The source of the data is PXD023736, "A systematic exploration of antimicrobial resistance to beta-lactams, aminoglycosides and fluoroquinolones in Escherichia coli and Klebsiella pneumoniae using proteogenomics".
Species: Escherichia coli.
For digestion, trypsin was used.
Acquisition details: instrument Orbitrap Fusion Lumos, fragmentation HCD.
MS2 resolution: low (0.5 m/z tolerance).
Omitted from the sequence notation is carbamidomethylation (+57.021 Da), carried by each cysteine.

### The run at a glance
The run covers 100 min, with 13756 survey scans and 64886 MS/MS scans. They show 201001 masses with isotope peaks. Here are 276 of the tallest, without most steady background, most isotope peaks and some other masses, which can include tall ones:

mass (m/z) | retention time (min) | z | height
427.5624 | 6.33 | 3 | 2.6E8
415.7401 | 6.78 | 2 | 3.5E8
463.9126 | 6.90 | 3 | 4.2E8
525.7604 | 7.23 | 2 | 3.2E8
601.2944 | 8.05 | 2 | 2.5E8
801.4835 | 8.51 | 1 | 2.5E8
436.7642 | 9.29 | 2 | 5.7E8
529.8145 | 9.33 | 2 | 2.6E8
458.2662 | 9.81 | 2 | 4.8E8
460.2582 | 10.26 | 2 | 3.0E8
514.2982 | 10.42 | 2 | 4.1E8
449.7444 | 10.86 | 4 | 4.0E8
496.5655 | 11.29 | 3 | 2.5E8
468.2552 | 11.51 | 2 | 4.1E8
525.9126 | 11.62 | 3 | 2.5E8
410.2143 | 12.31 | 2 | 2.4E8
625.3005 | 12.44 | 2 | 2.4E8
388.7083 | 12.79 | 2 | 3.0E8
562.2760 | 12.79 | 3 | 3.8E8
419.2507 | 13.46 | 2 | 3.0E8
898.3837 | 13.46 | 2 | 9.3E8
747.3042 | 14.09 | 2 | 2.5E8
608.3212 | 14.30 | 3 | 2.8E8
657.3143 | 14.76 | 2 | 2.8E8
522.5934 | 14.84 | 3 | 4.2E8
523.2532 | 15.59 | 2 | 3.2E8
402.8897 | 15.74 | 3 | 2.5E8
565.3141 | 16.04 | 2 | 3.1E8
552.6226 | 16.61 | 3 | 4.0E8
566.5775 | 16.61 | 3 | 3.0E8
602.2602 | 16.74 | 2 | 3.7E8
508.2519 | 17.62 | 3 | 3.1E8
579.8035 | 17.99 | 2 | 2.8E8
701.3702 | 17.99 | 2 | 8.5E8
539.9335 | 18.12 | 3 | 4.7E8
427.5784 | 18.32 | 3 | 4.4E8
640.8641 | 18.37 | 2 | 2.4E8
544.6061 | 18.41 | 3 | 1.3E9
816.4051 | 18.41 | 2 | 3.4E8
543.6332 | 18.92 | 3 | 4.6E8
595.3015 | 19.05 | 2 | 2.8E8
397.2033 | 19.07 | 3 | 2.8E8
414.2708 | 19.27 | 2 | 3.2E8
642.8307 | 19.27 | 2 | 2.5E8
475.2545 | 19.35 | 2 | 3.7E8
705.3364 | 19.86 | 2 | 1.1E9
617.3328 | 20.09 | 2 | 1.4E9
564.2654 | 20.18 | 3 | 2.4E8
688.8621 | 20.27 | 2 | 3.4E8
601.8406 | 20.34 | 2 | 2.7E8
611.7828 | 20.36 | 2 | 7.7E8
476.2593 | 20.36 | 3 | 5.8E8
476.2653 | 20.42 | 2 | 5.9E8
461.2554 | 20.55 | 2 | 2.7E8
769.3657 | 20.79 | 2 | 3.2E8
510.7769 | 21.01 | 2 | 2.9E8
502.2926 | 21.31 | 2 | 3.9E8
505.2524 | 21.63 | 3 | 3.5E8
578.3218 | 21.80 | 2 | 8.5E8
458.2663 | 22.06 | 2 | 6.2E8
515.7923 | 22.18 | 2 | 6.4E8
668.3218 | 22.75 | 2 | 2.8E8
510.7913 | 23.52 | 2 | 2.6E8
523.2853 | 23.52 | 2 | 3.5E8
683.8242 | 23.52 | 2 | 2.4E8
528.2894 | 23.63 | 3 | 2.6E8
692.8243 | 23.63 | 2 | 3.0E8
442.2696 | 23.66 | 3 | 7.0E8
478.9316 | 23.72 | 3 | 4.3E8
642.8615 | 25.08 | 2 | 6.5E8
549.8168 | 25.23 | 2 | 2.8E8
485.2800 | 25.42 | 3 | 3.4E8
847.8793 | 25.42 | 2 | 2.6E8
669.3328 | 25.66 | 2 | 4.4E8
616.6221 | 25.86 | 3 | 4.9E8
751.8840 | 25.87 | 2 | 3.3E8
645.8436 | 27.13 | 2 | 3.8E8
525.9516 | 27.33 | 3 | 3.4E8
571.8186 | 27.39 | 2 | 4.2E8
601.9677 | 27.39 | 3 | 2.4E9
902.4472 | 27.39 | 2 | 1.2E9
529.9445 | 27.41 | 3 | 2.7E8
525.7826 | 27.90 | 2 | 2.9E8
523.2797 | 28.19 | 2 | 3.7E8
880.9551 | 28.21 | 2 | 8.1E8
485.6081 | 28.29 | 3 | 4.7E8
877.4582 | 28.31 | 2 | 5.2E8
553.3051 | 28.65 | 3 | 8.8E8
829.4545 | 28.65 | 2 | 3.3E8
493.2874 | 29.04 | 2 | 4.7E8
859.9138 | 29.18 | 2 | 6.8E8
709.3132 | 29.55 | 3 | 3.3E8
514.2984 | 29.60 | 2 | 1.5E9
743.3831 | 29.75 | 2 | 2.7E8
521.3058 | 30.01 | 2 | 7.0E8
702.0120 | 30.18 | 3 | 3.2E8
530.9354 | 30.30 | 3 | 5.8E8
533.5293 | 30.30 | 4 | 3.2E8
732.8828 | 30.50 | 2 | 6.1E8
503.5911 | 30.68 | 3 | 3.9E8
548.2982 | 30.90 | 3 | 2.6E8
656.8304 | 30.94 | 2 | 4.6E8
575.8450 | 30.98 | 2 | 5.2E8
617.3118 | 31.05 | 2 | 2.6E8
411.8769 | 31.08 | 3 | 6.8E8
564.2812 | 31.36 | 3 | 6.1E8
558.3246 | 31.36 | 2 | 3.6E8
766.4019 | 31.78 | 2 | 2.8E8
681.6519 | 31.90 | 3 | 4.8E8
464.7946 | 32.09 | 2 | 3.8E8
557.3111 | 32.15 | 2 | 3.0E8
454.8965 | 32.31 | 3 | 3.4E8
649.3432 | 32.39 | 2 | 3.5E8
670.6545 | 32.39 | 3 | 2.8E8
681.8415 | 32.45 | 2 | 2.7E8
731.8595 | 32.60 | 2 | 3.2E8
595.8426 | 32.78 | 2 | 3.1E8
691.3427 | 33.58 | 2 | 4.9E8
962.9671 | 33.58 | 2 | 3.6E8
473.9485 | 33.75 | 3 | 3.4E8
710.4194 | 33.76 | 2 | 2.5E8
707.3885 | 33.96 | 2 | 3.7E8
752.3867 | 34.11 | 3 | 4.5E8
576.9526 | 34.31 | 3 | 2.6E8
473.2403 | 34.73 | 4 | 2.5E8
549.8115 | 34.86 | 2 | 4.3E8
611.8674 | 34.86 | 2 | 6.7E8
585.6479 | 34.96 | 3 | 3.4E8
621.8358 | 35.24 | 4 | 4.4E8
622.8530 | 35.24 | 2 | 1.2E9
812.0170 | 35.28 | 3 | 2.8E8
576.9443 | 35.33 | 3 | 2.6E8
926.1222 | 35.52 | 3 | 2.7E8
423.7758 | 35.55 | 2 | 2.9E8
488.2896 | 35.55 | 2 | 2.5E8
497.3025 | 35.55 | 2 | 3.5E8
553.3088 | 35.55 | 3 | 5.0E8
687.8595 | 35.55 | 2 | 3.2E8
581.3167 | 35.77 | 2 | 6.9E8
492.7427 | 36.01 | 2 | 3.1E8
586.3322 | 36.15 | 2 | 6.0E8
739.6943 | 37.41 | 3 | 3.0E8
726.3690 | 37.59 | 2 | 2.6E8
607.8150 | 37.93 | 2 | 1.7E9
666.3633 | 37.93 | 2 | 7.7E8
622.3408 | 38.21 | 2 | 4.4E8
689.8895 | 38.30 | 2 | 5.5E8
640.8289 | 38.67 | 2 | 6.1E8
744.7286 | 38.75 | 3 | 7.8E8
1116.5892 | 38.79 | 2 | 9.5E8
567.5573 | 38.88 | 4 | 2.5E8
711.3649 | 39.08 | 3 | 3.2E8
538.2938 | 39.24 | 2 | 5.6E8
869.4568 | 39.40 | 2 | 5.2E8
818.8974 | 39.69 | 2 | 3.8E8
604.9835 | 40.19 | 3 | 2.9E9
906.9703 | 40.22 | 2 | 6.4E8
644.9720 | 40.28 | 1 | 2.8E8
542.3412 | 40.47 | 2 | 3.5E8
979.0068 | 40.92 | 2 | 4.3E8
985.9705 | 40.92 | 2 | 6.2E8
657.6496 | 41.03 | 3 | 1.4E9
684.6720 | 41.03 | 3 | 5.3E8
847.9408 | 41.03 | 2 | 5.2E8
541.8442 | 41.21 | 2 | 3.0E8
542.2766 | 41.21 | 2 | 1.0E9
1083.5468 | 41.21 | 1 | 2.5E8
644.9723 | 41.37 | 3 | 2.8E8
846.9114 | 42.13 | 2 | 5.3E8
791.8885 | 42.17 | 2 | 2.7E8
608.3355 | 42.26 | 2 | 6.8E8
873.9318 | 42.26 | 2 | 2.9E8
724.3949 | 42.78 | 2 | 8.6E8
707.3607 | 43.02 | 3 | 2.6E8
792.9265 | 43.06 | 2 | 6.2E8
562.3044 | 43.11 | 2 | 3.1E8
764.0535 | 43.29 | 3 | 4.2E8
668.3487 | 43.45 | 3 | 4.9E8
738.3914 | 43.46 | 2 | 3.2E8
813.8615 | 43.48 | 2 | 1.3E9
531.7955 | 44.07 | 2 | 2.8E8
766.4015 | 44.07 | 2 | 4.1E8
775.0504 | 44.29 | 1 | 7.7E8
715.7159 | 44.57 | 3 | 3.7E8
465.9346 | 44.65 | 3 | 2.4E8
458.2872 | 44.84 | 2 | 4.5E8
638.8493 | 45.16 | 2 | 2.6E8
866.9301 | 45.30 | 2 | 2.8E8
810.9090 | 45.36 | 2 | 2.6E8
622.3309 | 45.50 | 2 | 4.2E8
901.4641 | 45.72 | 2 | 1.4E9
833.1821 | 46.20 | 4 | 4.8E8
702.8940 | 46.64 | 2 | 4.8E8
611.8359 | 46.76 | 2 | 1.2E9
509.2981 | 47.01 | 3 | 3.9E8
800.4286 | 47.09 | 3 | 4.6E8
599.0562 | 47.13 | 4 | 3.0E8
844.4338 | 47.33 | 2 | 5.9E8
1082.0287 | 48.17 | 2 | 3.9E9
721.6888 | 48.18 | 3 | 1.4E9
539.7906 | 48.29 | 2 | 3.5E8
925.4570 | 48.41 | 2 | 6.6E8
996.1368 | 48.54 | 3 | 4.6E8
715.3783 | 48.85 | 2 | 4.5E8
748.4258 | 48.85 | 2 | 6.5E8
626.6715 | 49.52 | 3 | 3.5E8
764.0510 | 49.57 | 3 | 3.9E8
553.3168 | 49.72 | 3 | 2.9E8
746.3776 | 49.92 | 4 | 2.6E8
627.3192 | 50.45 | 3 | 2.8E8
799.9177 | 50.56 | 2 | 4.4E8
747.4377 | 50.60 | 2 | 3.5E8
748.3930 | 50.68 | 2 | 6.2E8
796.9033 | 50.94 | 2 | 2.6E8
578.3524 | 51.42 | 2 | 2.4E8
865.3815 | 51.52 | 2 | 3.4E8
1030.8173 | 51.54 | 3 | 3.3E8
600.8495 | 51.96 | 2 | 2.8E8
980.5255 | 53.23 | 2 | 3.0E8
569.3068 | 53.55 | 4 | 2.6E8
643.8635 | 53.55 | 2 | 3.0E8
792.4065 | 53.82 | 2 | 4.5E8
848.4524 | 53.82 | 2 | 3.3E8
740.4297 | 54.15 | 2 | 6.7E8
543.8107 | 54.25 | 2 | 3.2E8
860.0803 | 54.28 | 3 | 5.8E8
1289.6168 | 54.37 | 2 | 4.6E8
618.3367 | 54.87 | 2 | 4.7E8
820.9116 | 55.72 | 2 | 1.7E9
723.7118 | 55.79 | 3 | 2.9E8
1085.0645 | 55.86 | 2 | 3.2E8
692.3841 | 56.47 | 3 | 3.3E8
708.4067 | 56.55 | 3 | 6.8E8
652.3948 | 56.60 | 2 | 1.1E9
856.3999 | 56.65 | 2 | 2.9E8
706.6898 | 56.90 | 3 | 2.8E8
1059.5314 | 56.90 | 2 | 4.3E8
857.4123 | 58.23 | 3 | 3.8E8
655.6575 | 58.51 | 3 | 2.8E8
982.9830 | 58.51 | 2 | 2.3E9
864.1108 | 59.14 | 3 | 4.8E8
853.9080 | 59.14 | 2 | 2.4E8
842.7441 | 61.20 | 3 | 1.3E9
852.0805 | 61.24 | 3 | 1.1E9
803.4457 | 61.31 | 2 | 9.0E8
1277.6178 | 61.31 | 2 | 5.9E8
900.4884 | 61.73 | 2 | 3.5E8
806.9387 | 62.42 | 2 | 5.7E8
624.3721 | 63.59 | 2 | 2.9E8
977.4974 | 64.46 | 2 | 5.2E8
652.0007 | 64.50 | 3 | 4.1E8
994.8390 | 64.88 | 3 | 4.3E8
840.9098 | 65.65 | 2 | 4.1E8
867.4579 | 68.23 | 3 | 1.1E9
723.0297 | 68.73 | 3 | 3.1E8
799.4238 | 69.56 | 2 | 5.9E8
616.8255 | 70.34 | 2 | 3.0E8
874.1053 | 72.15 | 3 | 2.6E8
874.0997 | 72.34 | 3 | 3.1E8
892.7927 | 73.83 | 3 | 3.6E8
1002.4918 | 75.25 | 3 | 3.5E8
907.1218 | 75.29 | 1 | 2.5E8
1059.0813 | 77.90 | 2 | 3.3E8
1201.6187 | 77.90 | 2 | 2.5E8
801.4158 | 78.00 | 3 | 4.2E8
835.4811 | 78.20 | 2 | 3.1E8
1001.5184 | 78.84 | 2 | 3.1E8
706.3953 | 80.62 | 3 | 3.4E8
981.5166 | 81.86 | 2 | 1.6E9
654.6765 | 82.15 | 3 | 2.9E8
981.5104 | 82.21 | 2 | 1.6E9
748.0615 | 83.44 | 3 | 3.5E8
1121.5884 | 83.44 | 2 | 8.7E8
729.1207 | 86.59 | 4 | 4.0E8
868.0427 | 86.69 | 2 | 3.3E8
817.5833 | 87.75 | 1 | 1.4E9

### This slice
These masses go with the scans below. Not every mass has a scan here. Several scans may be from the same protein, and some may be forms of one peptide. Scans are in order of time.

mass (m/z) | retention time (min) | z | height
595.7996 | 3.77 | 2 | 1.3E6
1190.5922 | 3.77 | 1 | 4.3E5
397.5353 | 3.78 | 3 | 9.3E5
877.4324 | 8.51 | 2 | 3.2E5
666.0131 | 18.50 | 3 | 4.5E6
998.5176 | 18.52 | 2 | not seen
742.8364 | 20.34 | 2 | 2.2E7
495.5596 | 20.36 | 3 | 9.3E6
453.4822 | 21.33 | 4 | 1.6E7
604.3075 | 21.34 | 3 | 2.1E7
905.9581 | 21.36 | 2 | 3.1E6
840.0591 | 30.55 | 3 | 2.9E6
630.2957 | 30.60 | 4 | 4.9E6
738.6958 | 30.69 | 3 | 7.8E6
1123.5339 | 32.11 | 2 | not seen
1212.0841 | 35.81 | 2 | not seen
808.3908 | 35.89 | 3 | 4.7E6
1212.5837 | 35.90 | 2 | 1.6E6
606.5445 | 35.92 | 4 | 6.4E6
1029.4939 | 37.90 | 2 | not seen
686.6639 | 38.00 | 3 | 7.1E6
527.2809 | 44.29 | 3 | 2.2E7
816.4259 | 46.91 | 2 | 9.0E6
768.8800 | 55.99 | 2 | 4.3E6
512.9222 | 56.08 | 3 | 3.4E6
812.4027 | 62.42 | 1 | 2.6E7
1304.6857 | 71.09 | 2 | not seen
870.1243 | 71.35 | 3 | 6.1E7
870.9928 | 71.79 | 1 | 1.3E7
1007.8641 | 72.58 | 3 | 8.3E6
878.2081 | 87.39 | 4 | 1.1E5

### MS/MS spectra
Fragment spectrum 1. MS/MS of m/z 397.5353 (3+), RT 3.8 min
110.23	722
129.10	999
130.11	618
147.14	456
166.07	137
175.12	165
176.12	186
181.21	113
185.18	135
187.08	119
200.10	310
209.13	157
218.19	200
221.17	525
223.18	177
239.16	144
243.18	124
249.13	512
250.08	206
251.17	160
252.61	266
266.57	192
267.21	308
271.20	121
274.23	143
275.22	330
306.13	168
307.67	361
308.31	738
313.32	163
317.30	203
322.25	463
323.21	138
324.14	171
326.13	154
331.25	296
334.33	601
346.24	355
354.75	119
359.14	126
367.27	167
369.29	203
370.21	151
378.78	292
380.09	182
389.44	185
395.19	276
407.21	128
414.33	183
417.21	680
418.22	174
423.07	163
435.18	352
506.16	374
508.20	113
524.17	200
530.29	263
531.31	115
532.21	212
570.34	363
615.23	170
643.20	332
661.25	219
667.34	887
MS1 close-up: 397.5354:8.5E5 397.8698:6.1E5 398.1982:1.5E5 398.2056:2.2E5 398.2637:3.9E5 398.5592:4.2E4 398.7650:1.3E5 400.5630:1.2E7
Interpretation: EHGEAHIAAGAK (0.99)
Source protein: D-erythrose-4-phosphate dehydrogenase (epd, P0A9B8)
Ions assigned: imm(H) (110.23), y1-H2O (129.10), y1 (147.14), y2-H2O (200.10), y2 (218.19), a2 (239.16), b2 (267.21), y3 (275.22), b3 (324.14), b6^2+ (331.25), y7^2+ (334.33), y4 (346.24), y5 (417.21), y5 isotope (418.22), b5 (524.17), y6 (530.29), b6 (661.25), y7 (667.34)

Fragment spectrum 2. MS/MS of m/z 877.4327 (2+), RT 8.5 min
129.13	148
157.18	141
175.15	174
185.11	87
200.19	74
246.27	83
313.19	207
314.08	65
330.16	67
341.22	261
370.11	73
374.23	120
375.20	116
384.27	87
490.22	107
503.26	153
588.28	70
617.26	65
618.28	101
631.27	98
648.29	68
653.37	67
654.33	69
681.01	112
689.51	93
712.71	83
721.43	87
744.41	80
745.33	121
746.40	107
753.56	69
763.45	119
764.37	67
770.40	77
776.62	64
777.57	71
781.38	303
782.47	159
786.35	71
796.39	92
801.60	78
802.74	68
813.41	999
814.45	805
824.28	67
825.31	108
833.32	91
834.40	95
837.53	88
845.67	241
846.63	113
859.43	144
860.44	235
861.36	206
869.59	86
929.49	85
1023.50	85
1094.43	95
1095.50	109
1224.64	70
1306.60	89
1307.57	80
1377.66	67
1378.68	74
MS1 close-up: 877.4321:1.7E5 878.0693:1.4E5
Interpretation: ALQAM[Oxidation]EANKYDEARK (0.99)
Source protein: Beta-barrel assembly-enhancing protease (bepA, Q8XAD2)
Ions assigned: y1-H2O (129.13), a2 (157.18), b2 (185.11), b3 (313.19), y3 (374.23), b4 (384.27), y4 or a5 (503.26), y5 (618.28), y12^2+ (721.43), y6-H2O (763.45), y6 (781.38), y6 isotope (782.47), y8 (1023.50), y9 (1094.43)

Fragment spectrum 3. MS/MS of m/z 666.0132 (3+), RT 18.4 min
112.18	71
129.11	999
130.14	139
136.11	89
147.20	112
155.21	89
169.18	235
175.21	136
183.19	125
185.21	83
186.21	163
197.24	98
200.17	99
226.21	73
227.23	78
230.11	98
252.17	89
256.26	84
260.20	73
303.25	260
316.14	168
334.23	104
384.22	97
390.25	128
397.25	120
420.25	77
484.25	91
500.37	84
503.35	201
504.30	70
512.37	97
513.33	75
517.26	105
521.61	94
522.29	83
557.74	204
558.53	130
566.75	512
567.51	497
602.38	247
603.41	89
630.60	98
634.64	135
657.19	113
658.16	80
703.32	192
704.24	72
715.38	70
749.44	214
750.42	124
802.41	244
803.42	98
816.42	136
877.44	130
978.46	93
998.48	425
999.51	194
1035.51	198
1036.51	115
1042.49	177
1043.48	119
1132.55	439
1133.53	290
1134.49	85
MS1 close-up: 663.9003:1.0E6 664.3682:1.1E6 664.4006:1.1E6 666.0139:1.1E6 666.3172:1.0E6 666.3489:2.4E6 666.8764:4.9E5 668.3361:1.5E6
Interpretation: GKNDNKPLSPETW[Trp->Kynurenin]QHLK (0.40)
Source protein: Phosphoenolpyruvate carboxykinase (ATP) (pckA, P22259), if the peptide is right
Ions assigned: y1-H2O (129.11), y1 (147.20), b2-NH3 (169.18), b2 (186.21), y2 (260.20), y3 (397.25), b10-H2O^2+ (517.26), y14^3+ (566.75), b6 (657.19), y5 (715.38), y6 (816.42), y8 (1042.49), y8 isotope (1043.48)

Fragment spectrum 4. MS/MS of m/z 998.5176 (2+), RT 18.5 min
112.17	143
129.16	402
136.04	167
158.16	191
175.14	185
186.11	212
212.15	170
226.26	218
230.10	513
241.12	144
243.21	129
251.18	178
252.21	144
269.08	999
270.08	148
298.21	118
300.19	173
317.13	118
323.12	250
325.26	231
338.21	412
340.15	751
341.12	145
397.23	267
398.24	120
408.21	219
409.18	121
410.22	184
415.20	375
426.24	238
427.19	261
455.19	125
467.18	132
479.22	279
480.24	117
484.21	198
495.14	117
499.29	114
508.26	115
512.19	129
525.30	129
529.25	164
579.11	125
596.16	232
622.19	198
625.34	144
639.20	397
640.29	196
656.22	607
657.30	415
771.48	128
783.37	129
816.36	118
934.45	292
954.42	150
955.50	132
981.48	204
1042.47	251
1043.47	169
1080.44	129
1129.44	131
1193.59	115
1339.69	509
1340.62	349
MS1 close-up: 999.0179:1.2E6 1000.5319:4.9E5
Interpretation: GKNDNKPLSPETW[Trp->Kynurenin]QHLK (0.85)
Source protein: Phosphoenolpyruvate carboxykinase (ATP) (pckA, P22259)
Ions assigned: y1-H2O (129.16), a2 (158.16), b2 (186.11), y2-NH3 (243.21), b3 (300.19), y3 (397.23), b4 (415.20), y4-NH3 (508.26), b5-NH3 (512.19), y4 (525.30), b5 (529.25), b6-H2O (639.20), y6 (816.36), b9 (954.42), y8 (1042.47), y8 isotope (1043.47), y9 (1129.44), y11 (1339.69), y11 isotope (1340.62)

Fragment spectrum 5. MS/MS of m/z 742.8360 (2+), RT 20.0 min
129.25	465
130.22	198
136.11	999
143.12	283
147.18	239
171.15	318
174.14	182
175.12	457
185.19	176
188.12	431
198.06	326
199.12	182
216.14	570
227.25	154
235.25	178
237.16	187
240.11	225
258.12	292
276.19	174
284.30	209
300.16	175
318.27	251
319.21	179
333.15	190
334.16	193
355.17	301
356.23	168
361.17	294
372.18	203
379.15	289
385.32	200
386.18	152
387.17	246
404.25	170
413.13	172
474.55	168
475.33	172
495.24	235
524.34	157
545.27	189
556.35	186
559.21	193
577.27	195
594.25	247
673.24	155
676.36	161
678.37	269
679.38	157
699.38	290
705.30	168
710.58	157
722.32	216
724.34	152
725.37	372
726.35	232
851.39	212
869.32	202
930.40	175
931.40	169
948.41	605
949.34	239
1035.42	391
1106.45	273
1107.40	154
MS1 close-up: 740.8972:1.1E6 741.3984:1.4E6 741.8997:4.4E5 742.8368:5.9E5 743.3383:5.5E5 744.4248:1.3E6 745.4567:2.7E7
Interpretation: NTYASPEQW[Trp->Kynurenin]QEK (0.90)
Source protein: Phosphoenolpyruvate carboxykinase (ATP) (pckA, P22259)
Ions assigned: imm(Y) (136.11), y1 (147.18), a2 (188.12), b2-H2O (198.06), b2 (216.14), y2-H2O (258.12), y2 (276.19), b3-H2O (361.17), b3 (379.15), y3-NH3 (387.17), y3 (404.25), y4-NH3 (577.27), y4 (594.25), y5-NH3 (705.30), y5 (722.32), y6 (851.39), y7-H2O (930.40), y7 (948.41), y7 isotope (949.34), y8 (1035.42), y9 (1106.45), y9 isotope (1107.40)

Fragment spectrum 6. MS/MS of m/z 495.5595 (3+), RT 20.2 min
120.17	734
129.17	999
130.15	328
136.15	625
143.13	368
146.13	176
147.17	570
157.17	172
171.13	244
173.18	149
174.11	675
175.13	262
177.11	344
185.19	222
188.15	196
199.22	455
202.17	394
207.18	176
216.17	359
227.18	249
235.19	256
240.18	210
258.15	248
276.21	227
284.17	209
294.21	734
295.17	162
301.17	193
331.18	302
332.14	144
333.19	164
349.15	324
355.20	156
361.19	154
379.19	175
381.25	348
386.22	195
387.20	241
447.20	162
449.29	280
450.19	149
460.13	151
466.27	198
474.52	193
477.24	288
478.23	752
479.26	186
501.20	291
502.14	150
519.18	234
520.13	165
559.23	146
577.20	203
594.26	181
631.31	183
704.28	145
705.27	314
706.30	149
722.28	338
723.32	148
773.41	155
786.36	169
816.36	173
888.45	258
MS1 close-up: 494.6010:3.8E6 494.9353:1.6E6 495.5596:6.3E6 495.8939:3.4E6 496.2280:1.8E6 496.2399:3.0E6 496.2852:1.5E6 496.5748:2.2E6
Same neutral mass as scan 5, at another charge and at about the same time. The peaks in common include scan 5's b2, b3, y1, y2, y4 and y5.
Interpretation: NTYASPEQW[Trp->Kynurenin]QEK (0.90)
Source protein: Phosphoenolpyruvate carboxykinase (ATP) (pckA, P22259)
Ions assigned: y1-H2O (129.17), imm(Y) (136.15), y1 (147.17), a2 (188.15), b2 (216.17), y2-H2O (258.15), y2 (276.21), b3-H2O (361.19), b3 (379.19), y3-H2O (386.22), y3-NH3 (387.20), b5-H2O (519.18), y4 (594.26), y5 (722.28), y5 isotope (723.32)

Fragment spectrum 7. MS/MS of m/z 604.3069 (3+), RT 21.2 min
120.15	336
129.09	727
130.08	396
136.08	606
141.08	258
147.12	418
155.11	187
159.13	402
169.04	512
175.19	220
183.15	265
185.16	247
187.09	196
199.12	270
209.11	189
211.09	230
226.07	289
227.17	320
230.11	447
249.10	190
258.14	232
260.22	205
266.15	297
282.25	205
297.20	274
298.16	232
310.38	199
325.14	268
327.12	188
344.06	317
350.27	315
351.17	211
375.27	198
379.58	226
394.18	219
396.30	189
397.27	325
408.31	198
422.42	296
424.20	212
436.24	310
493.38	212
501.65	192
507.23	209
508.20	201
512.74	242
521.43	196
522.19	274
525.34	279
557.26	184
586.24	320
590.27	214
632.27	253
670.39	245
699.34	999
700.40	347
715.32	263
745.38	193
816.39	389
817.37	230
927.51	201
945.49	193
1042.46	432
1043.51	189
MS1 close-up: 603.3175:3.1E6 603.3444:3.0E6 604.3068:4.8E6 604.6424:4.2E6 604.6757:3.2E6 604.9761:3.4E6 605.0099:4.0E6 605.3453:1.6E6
Against scan 4, this peptide measures about 185.12 Da lighter. The peaks in common include that scan's y3, y4, y6 and y8. Moved by the same mass: that scan's b4 to 230.11 (b2 here), b5 to 344.06 (b3 here).
Interpretation: NDNKPLSPETW[Trp->Kynurenin]QHLK (0.90)
Source protein: Phosphoenolpyruvate carboxykinase (ATP) (pckA, P22259)
Ions assigned: y1-H2O (129.09), y1 (147.12), y3^2+ (199.12), b2 (230.11), y2 (260.22), b3-NH3 (327.12), b3 (344.06), y3 (397.27), y4 (525.34), y11^2+ (670.39), y5 (715.32), y6 (816.39), y6 isotope (817.37), y7-H2O (927.51), y7 (945.49), y8 (1042.46), y8 isotope (1043.51)

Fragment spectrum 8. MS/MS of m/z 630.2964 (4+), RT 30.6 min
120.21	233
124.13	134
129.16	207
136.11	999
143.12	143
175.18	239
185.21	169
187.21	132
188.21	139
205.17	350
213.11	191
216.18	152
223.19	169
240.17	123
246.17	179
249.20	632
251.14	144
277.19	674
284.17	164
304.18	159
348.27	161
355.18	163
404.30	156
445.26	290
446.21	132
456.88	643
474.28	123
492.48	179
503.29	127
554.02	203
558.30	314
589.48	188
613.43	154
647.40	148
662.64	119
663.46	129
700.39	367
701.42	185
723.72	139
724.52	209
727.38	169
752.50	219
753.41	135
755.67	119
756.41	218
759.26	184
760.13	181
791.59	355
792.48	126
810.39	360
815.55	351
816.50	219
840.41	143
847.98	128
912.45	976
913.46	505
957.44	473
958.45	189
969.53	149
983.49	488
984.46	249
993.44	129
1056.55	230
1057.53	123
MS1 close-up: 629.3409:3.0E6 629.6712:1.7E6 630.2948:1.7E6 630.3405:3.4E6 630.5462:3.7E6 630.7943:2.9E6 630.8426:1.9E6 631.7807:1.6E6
Interpretation: YSDNESQLASVM[Oxidation]AHEISHVTQR (0.99)
Source protein: Beta-barrel assembly-enhancing protease (bepA, Q8XAD2)
Ions assigned: imm(Y) (136.11), y1 (175.18), a2 (223.19), b2 (251.14), y3 (404.30), y4 (503.29), y9^2+ (554.02), y6 (727.38), y14^2+ (791.59), y7 (840.41), y15^2+ (847.98), y16^2+ (912.45), y8 (969.53)

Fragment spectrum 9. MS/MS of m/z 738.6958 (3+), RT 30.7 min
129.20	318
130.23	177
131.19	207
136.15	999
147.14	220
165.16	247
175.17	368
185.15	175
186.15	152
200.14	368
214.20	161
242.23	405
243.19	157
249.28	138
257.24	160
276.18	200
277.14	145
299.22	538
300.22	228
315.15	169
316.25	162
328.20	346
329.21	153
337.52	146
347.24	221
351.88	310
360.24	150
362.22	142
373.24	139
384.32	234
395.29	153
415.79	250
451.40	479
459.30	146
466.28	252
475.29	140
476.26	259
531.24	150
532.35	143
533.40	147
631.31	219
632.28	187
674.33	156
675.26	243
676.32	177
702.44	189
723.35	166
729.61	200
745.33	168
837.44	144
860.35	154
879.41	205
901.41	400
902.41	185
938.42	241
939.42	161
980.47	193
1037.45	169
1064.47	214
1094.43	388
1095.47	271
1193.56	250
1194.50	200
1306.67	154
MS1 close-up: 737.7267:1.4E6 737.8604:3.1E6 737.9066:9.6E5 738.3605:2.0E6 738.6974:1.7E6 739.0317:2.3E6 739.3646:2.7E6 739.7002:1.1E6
Interpretation: RM[Oxidation]QAAGAQAYLVNTGW[Trp->Kynurenin]NGTGK (0.85)
Source protein: Phosphoenolpyruvate carboxykinase (ATP) (pckA, P22259)
Ions assigned: a1 or y1-H2O (129.20), imm(Y) (136.15), y1 (147.14), a2 (276.18), b7^2+ (351.88), y4 (362.22), b8^2+ (415.79), b9^2+ (451.40), a4 (475.29), y5 (476.26), b6 (631.31), a7 (674.33), b7 (702.44), y7 (723.35), b9 (901.41), b9 isotope (902.41), y9 (938.42), y9 isotope (939.42), y10 (1037.45), b10 (1064.47)

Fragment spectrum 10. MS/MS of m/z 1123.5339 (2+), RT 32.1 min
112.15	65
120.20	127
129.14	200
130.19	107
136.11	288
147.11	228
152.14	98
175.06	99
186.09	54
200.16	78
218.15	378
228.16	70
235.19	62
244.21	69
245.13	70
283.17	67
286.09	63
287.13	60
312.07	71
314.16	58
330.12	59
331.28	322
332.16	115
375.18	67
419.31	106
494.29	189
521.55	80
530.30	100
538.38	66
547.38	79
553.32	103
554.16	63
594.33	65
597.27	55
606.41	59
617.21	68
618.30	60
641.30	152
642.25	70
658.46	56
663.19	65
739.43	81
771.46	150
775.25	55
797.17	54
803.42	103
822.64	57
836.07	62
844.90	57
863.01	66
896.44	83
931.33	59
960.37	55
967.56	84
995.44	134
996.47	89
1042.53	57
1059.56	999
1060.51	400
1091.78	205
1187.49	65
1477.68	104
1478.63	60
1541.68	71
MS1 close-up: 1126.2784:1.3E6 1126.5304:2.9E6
Interpretation: ANQM[Oxidation]RPM[Oxidation]VVQSSEDFYLAK (0.99)
Source protein: Beta-barrel assembly-enhancing protease (bepA, Q8XAD2)
Ions assigned: imm(F) (120.20), y1-H2O (129.14), imm(Y) (136.11), y1 (147.11), b2 (186.09), y2-H2O (200.16), y2 (218.15), a3 (286.09), y3 (331.28), y4 (494.29), y9^2+ or b9^2+ (530.30), b5 (617.21), y5 (641.30), y5 isotope (642.25), y6-NH3 (739.43), b14^2+ (803.42), b8 (960.37), y9 or b9 (1059.56)

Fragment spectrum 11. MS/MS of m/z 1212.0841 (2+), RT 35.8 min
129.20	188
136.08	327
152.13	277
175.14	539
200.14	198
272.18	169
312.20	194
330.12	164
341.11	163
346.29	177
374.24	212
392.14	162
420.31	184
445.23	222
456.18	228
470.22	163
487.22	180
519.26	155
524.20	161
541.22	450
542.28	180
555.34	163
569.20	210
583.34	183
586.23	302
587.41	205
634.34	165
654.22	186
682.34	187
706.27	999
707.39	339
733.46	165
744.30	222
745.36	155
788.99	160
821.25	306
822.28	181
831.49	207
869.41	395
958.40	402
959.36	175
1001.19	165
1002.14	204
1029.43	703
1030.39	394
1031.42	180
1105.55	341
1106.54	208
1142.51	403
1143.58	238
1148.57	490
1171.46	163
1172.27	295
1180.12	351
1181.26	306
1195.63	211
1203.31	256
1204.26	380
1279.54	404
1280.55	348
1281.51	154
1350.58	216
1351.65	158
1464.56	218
Interpretation: VGSDNLLM[Oxidation]INAHIAHDCTVGNR (0.99)
Source protein: Acyl-[acyl-carrier-protein]--UDP-N-acetylglucosamine O-acyltransferase (lpxA, Q8X8X8)
Ions assigned: a2 (129.20), y1 (175.14), y2-NH3 (272.18), b4-H2O (341.11), y3 (346.29), y4 (445.23), b5-NH3 (456.18), b6-NH3 (569.20), b6 (586.23), b7-NH3 (682.34), y6 (706.27), y6 isotope (707.39), y7 (821.25), y7 isotope (822.28), y8 (958.40), y9 (1029.43), y9 isotope (1030.39), y10 (1142.51), y10 isotope (1143.58), precursor-H2O^2+ (1203.31), y11 (1279.54), y11 isotope (1280.55), y12 (1350.58), y12 isotope (1351.65), y13 (1464.56)

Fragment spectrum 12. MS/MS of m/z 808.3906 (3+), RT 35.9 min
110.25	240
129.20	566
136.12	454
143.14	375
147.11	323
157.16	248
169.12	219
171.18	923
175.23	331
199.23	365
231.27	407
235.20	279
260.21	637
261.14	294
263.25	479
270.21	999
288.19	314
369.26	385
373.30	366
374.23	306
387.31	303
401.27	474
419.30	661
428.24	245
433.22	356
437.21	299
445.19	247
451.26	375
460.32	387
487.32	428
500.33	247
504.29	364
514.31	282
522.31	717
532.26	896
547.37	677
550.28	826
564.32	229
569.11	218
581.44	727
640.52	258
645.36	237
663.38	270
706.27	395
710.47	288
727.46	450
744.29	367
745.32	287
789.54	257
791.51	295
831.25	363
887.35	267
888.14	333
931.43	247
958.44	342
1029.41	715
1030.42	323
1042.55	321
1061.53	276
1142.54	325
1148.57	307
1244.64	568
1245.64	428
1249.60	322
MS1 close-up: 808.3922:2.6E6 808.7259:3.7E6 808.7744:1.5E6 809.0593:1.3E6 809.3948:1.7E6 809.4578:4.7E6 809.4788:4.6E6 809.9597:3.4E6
Same neutral mass as scan 11, in a different charge state and at about the same time. Recurring here: scan 11's y1, y4, y6, y8, y9 and y10.
Interpretation: VGSDNLLM[Oxidation]INAHIAHDCTVGNR (0.90)
Source protein: Acyl-[acyl-carrier-protein]--UDP-N-acetylglucosamine O-acyltransferase (lpxA, Q8X8X8)
Ions assigned: imm(H) (110.25), a2 (129.20), b2 (157.16), y1 (175.23), y4-NH3 (428.24), y4 (445.19), y12^3+ (451.26), b6-NH3 (569.11), y11^2+ (640.52), y6 (706.27), y19^3+ (727.46), y14^2+ (789.54), y8 (958.44), y9 (1029.41), y9 isotope (1030.42), y10 (1142.54)

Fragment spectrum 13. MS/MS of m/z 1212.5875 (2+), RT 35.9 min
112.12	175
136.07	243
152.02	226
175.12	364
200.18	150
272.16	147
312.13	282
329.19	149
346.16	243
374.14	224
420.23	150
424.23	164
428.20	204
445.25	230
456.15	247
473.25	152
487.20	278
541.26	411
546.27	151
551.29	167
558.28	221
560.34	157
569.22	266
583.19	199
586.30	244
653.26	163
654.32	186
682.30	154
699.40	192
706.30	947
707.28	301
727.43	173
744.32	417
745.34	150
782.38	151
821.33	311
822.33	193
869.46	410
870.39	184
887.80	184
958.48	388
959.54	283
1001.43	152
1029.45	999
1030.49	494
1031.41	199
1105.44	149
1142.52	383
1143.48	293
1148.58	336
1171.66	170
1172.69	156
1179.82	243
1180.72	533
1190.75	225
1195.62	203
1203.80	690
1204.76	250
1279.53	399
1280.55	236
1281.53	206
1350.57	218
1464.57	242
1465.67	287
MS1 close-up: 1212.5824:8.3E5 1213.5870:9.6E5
Interpretation: VGSDNLLM[Oxidation]INAHIAHDCTVGNR at M+1 (0.99)
Source protein: Acyl-[acyl-carrier-protein]--UDP-N-acetylglucosamine O-acyltransferase (lpxA, Q8X8X8)
Ions assigned: y1 (175.12), y2-NH3 (272.16), y3-NH3 (329.19), y3 (346.16), y4-NH3 (428.20), y4 (445.25), b5-NH3 (456.15), b5 (473.25), y5 (546.27), a6 (558.28), b6-NH3 (569.22), b6 (586.30), b7-NH3 (682.30), b7 (699.40), y6 (706.30), y6 isotope (707.28), y7 (821.33), y7 isotope (822.33), y8 (958.48), y9 (1029.45), y9 isotope (1030.49), y10 (1142.52), y10 isotope (1143.48), y11 (1279.53), y11 isotope (1280.55), y12 (1350.57), y13 (1464.57), b14 (1465.67)

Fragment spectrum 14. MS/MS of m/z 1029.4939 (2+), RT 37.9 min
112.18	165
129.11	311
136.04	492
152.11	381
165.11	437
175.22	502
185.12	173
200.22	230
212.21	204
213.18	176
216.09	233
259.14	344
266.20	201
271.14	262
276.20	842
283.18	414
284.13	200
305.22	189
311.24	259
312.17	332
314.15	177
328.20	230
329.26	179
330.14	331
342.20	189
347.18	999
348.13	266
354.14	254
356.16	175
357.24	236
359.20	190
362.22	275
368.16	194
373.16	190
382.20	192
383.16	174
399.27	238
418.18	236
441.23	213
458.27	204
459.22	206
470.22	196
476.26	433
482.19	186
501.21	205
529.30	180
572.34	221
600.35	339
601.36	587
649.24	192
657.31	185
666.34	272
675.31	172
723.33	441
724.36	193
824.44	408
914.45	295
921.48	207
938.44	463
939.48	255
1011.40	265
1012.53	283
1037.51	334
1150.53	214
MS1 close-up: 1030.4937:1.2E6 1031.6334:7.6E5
Relative to scan 9, the neutral mass is about 156.09 Da lighter. Shared peaks include scan 9's y4, y5, y7, y9 and y10.
Interpretation: M[Oxidation]QAAGAQAYLVNTGW[Trp->Kynurenin]NGTGK (0.90)
Source protein: Phosphoenolpyruvate carboxykinase (ATP) (pckA, P22259)
Ions assigned: y1-H2O (129.11), imm(Y) (136.04), b2-NH3 (259.14), b2 (276.20), y3 (305.22), b3-NH3 (330.14), b3 (347.18), y4 (362.22), b4 (418.18), y5-H2O or b5-NH3 (458.27), y5-NH3 (459.22), y5 (476.26), b6-NH3 (529.30), b7-NH3 (657.31), y6 (666.34), y7 (723.33), y7 isotope (724.36), y8 (824.44), y9 (938.44), y9 isotope (939.48), y10 (1037.51), y11 (1150.53)

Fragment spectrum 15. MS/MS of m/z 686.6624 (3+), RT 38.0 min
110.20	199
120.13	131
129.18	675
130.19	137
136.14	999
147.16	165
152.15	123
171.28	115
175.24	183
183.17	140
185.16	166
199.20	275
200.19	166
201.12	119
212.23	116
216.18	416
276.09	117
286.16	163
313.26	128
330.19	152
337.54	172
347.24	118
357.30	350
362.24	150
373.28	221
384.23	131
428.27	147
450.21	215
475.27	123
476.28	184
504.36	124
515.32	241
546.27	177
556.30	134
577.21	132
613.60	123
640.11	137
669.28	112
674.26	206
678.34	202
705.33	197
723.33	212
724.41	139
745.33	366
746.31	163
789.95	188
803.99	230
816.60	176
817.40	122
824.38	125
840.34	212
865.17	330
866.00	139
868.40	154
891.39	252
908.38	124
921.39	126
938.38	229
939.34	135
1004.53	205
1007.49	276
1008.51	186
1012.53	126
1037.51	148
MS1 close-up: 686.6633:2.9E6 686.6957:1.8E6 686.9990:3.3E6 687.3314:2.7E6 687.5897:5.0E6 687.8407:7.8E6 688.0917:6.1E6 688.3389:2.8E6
The same neutral mass as scan 14, in a different charge state and at about the same time. Recurring here: that scan's b2, b3, y4, y5, y7, y8, y9 and y10.
Interpretation: M[Oxidation]QAAGAQAYLVNTGW[Trp->Kynurenin]NGTGK (0.85)
Source protein: Phosphoenolpyruvate carboxykinase (ATP) (pckA, P22259)
Ions assigned: a1 (120.13), y1-H2O (129.18), imm(Y) (136.14), y1 (147.16), b2 (276.09), b3 (347.24), y4 (362.24), b5 (475.27), y5 (476.28), b6 (546.27), b7 (674.26), y7-H2O (705.33), y7 (723.33), b8 (745.33), b8 isotope (746.31), y8 (824.38), b17-H2O^2+ (868.40), b9-NH3 (891.39), b9 (908.38), y9-NH3 (921.39), y9 (938.38), y9 isotope (939.34), y10 (1037.51)

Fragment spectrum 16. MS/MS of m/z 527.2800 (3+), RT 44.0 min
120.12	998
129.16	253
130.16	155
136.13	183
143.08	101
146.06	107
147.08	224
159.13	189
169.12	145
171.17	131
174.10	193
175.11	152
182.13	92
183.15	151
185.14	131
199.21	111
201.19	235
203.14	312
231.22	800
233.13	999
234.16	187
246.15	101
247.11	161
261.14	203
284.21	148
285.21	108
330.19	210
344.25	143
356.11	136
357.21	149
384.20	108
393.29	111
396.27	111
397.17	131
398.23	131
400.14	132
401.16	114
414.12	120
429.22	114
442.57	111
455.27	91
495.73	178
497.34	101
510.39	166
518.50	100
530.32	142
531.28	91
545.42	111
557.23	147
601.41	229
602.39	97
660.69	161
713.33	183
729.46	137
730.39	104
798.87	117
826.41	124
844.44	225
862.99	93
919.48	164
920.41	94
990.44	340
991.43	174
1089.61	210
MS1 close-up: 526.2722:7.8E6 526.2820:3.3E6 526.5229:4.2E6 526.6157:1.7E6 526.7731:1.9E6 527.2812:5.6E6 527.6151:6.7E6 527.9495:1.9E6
Interpretation: FITEVAW[Trp->Kynurenin]QAHFVK (0.90)
Source protein: Phosphoenolpyruvate carboxykinase (ATP) (pckA, P22259)
Ions assigned: imm(F) (120.12), y1 (147.08), a2 (233.13), y2 (246.15), b2 (261.14), y3 (393.29), y8^2+ (495.73), y4 (530.32), y9^2+ (545.42), y5 (601.41), y5 isotope (602.39), y6 (729.46), y7 (919.48), y7 isotope (920.41), y8 (990.44), y8 isotope (991.43), y9 (1089.61)

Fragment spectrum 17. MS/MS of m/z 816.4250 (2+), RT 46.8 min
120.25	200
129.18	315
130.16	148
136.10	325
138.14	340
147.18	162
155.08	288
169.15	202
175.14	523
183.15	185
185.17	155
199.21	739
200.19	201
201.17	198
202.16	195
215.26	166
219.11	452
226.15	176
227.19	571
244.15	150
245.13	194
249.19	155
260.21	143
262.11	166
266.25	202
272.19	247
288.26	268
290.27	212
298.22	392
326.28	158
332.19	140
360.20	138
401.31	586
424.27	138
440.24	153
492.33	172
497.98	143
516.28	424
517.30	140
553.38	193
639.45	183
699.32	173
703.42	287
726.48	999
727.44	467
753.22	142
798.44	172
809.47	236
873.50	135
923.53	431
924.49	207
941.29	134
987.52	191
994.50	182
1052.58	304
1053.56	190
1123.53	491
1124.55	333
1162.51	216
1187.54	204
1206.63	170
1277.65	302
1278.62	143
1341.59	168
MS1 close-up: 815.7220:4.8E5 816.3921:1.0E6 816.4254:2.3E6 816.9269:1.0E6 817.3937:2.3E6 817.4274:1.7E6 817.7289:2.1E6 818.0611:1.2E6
Interpretation: LIAM[Oxidation]AENM[Oxidation]PIDILR (0.99)
Source protein: ATP phosphoribosyltransferase (hisG, Q8X8T4)
Ions assigned: y1 (175.14), a2 (199.21), b2 (227.19), y2 (288.26), b3 (298.22), y3 (401.31), y4 or b5 (516.28), y12^2+ (703.42), y6 (726.48), y6 isotope (727.44), y7 (873.50), y8 (987.52), y10 (1187.54)

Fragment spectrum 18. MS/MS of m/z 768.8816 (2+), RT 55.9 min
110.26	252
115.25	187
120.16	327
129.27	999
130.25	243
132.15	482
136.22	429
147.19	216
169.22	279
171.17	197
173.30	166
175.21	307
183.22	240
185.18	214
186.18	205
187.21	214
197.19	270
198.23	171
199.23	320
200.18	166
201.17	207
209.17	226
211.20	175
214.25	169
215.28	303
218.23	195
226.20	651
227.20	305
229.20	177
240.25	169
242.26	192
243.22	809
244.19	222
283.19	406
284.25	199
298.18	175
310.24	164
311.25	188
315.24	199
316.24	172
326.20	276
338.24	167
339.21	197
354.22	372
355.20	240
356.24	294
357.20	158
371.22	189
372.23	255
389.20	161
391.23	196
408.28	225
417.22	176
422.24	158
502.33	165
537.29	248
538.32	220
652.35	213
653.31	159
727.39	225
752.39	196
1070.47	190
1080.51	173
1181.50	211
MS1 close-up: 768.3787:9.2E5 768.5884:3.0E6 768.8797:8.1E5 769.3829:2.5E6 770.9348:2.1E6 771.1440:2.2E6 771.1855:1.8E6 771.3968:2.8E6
Interpretation: NQLTSDLLDEW[Trp->Kynurenin]AK (0.90)
Source protein: Beta-barrel assembly-enhancing protease (bepA, Q8XAD2)
Ions assigned: y1-H2O (129.27), y1 (147.19), y2-NH3 (201.17), a2 (215.28), y2 (218.23), b2-NH3 (226.20), b2 (243.22), b3-H2O (338.24), b3-NH3 (339.21), b3 (356.24), y3-NH3 (391.23), y3 (408.28), y4 (537.29), y5 (652.35), y9 (1080.51), y10 (1181.50)

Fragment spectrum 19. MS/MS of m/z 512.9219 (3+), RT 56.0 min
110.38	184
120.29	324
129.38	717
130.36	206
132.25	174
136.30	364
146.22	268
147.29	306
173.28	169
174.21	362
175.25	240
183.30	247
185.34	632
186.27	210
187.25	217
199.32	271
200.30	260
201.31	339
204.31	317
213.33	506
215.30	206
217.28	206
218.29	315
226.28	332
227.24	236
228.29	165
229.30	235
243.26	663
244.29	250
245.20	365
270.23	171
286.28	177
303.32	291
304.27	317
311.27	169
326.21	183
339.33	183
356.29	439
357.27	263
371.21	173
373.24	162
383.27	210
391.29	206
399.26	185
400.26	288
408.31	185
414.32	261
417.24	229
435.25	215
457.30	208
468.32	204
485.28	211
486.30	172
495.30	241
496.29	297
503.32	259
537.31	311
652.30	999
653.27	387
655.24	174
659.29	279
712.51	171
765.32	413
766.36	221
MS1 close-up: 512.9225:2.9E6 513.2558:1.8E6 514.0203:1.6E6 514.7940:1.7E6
Same neutral mass as scan 18, at another charge and at about the same time. The peaks in common include scan 18's b2, b3, y1, y2, y3, y4 and y5.
Interpretation: NQLTSDLLDEW[Trp->Kynurenin]AK (0.90)
Source protein: Beta-barrel assembly-enhancing protease (bepA, Q8XAD2)
Ions assigned: y1 (147.29), y2 (218.29), b2 (243.26), b3 (356.29), y6^2+ (383.27), y3-NH3 (391.29), y3 (408.31), b4 (457.30), y4 (537.31), y5 (652.30), y5 isotope (653.27), b6 (659.29), y6 (765.32), y6 isotope (766.36)

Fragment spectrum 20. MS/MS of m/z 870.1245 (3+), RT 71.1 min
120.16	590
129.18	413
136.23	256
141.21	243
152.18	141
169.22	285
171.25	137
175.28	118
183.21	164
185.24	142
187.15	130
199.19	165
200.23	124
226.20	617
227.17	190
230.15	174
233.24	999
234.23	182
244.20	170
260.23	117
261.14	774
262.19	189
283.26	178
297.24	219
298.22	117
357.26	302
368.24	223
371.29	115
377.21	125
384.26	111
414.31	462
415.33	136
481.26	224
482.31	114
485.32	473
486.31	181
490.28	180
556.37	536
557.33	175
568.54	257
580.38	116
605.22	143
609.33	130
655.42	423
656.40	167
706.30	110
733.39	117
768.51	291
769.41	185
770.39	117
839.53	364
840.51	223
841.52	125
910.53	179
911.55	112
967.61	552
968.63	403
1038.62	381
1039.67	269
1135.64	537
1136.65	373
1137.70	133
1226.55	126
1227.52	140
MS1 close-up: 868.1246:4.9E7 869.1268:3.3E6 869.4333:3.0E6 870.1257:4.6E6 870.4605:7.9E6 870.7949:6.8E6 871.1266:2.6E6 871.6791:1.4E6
Interpretation: LFIDNFDKYTDTPAGAALVAAGPKL (0.99)
Source protein: Phosphoenolpyruvate carboxykinase (ATP) (pckA, P22259)
Ions assigned: imm(F) (120.16), imm(Y) (136.23), a2 (233.24), y2 (260.23), b2 (261.14), y3 (357.26), y4 (414.31), y4 isotope (415.33), y5 (485.32), y5 isotope (486.31), y6 (556.37), y6 isotope (557.33), y13^2+ (568.54), y7 (655.42), y7 isotope (656.40), b6-NH3 (733.39), y8 (768.51), y8 isotope (769.41), y9 (839.53), y9 isotope (840.51), y10 (910.53), y10 isotope (911.55), y11 (967.61), y11 isotope (968.63), y12 (1038.62), y12 isotope (1039.67), y13 (1135.64), y13 isotope (1136.65)

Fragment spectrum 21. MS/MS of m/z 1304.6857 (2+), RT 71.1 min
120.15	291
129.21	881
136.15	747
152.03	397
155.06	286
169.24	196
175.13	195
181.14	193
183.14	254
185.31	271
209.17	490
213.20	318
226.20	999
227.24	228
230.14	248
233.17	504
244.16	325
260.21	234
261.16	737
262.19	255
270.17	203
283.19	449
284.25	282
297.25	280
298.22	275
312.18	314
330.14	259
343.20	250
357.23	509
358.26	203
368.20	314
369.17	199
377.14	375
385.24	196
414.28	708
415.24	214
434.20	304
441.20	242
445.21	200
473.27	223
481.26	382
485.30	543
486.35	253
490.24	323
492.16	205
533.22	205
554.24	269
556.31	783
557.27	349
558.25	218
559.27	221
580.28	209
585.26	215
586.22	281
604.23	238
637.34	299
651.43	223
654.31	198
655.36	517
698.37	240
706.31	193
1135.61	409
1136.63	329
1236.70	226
The same neutral mass as scan 20, at another charge and at about the same time. Recurring here: scan 20's b2, y2, y3, y4, y5, y6, y7 and y13.
Interpretation: LFIDNFDKYTDTPAGAALVAAGPKL (0.90)
Source protein: Phosphoenolpyruvate carboxykinase (ATP) (pckA, P22259)
Ions assigned: imm(F) (120.15), imm(Y) (136.15), a2 (233.17), y2 (260.21), b2 (261.16), y3 (357.23), y4 (414.28), y4 isotope (415.24), y5 (485.30), y6 (556.31), y6 isotope (557.27), b5-H2O (585.26), b5-NH3 (586.22), y7-H2O (637.34), y7 (655.36), y13 (1135.61), y13 isotope (1136.63), y14 (1236.70)

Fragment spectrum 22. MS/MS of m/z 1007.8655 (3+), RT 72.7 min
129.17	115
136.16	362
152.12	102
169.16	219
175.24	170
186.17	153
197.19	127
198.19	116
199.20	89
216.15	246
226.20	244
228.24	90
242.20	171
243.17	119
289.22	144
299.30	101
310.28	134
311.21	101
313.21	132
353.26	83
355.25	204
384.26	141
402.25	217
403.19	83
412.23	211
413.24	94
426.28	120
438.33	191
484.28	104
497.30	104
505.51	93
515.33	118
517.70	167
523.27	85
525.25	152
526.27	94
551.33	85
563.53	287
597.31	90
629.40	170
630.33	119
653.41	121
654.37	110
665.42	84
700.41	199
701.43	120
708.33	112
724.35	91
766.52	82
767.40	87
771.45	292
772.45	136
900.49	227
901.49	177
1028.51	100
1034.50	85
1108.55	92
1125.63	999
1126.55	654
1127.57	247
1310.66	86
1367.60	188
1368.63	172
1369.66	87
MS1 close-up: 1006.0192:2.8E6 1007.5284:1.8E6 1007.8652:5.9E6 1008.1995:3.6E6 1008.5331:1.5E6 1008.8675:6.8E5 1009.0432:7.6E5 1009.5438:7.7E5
Interpretation: TNPVLQLNLANAYLQGGQPQEAANILNR at M+1 (0.35); TNPVLQLNLAN[Deamidated]AYLQGGQPQEAANILNR (0.25); TNPVLQLNLANAYLQ[Deamidated]GGQPQEAANILNR (0.10); TNPVLQLN[Deamidated]LANAYLQGGQPQEAANILNR (0.05)
Source protein: Beta-barrel assembly-enhancing protease (bepA, Q8XAD2), if the peptide is right
Ions assigned, assuming the first: imm(Y) (136.16), y1 (175.24), b2 (216.15), y2 (289.22), b3 (313.21), y3-H2O or a4 (384.26), y3 (402.25), y3 isotope (403.19), b4 (412.23), y4 (515.33), b5 (525.25), y10^2+ (563.53), y5 (629.40), b6 (653.41), y6 (700.41), b7 (766.52), y7 (771.45), y7 isotope (772.45), y8 (900.49), y9 (1028.51), y10-NH3 (1108.55), y10 (1125.63), y10 isotope (1126.55), y12 (1310.66), y13 (1367.60), y13 isotope (1368.63)

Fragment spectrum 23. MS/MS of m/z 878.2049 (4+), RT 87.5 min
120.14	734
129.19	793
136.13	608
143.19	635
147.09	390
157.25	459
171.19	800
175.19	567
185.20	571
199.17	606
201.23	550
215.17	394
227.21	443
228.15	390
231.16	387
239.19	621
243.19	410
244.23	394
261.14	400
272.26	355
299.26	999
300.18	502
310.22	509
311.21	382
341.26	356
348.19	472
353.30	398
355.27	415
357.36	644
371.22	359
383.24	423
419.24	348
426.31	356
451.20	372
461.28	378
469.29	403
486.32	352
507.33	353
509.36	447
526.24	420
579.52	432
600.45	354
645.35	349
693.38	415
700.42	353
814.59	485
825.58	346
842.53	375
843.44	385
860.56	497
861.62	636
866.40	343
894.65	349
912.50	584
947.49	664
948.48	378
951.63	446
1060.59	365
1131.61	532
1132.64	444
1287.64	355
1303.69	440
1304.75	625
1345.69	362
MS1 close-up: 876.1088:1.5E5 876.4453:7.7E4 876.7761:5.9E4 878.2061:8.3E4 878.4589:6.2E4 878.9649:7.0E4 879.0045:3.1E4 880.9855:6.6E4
Interpretation: unidentified

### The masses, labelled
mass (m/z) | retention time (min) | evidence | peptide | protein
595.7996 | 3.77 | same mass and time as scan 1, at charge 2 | EHGEAHIAAGAK | epd
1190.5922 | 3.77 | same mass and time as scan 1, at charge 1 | EHGEAHIAAGAK | epd
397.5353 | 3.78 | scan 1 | EHGEAHIAAGAK | epd
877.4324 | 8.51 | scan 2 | ALQAM[Oxidation]EANKYDEARK | bepA
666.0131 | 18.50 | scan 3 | GKNDNKPLSPETW[Trp->Kynurenin]QHLK (only a guess) | pckA, if the peptide is right
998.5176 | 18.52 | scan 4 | GKNDNKPLSPETW[Trp->Kynurenin]QHLK | pckA
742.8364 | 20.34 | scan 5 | NTYASPEQW[Trp->Kynurenin]QEK | pckA
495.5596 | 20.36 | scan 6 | NTYASPEQW[Trp->Kynurenin]QEK | pckA
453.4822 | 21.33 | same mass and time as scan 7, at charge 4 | NDNKPLSPETW[Trp->Kynurenin]QHLK | pckA
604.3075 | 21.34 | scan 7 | NDNKPLSPETW[Trp->Kynurenin]QHLK | pckA
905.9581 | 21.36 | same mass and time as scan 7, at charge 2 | NDNKPLSPETW[Trp->Kynurenin]QHLK | pckA
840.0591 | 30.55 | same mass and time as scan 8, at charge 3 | YSDNESQLASVM[Oxidation]AHEISHVTQR | bepA
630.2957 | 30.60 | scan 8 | YSDNESQLASVM[Oxidation]AHEISHVTQR | bepA
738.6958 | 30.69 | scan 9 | RM[Oxidation]QAAGAQAYLVNTGW[Trp->Kynurenin]NGTGK | pckA
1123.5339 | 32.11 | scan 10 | ANQM[Oxidation]RPM[Oxidation]VVQSSEDFYLAK | bepA
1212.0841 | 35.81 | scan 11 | VGSDNLLM[Oxidation]INAHIAHDCTVGNR | lpxA
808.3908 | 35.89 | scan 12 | VGSDNLLM[Oxidation]INAHIAHDCTVGNR | lpxA
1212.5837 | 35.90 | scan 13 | VGSDNLLM[Oxidation]INAHIAHDCTVGNR at M+1 | lpxA
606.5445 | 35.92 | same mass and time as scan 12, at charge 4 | VGSDNLLM[Oxidation]INAHIAHDCTVGNR | lpxA
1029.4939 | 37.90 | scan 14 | M[Oxidation]QAAGAQAYLVNTGW[Trp->Kynurenin]NGTGK | pckA
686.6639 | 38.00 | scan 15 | M[Oxidation]QAAGAQAYLVNTGW[Trp->Kynurenin]NGTGK | pckA
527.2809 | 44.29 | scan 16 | FITEVAW[Trp->Kynurenin]QAHFVK | pckA
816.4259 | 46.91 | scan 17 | LIAM[Oxidation]AENM[Oxidation]PIDILR | hisG
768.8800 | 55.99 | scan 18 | NQLTSDLLDEW[Trp->Kynurenin]AK | bepA
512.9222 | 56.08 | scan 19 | NQLTSDLLDEW[Trp->Kynurenin]AK | bepA
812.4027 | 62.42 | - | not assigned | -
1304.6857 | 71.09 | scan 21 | LFIDNFDKYTDTPAGAALVAAGPKL | pckA
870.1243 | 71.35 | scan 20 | LFIDNFDKYTDTPAGAALVAAGPKL | pckA
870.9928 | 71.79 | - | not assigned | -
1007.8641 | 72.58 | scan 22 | TNPVLQLNLANAYLQGGQPQEAANILNR at M+1 (only a guess) | bepA, if the peptide is right
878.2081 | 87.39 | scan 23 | not assigned | -

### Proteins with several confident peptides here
- Scans 2, 8, 10, 18 and 19: 4 peptides of Beta-barrel assembly-enhancing protease (bepA, Q8XAD2). These scans cover residues 123-144, 260-278, 290-302 and 316-330 of its 487 residues. Scan 22 may belong here too.
- Scans 4, 5, 6, 7, 9, 14, 15, 16, 20 and 21: 7 peptides of Phosphoenolpyruvate carboxykinase (ATP) (pckA, P22259). These scans cover residues 90-106, 137-149, 428-448, 498-509 and 516-540 of its 540 residues. Scan 3 may belong here too.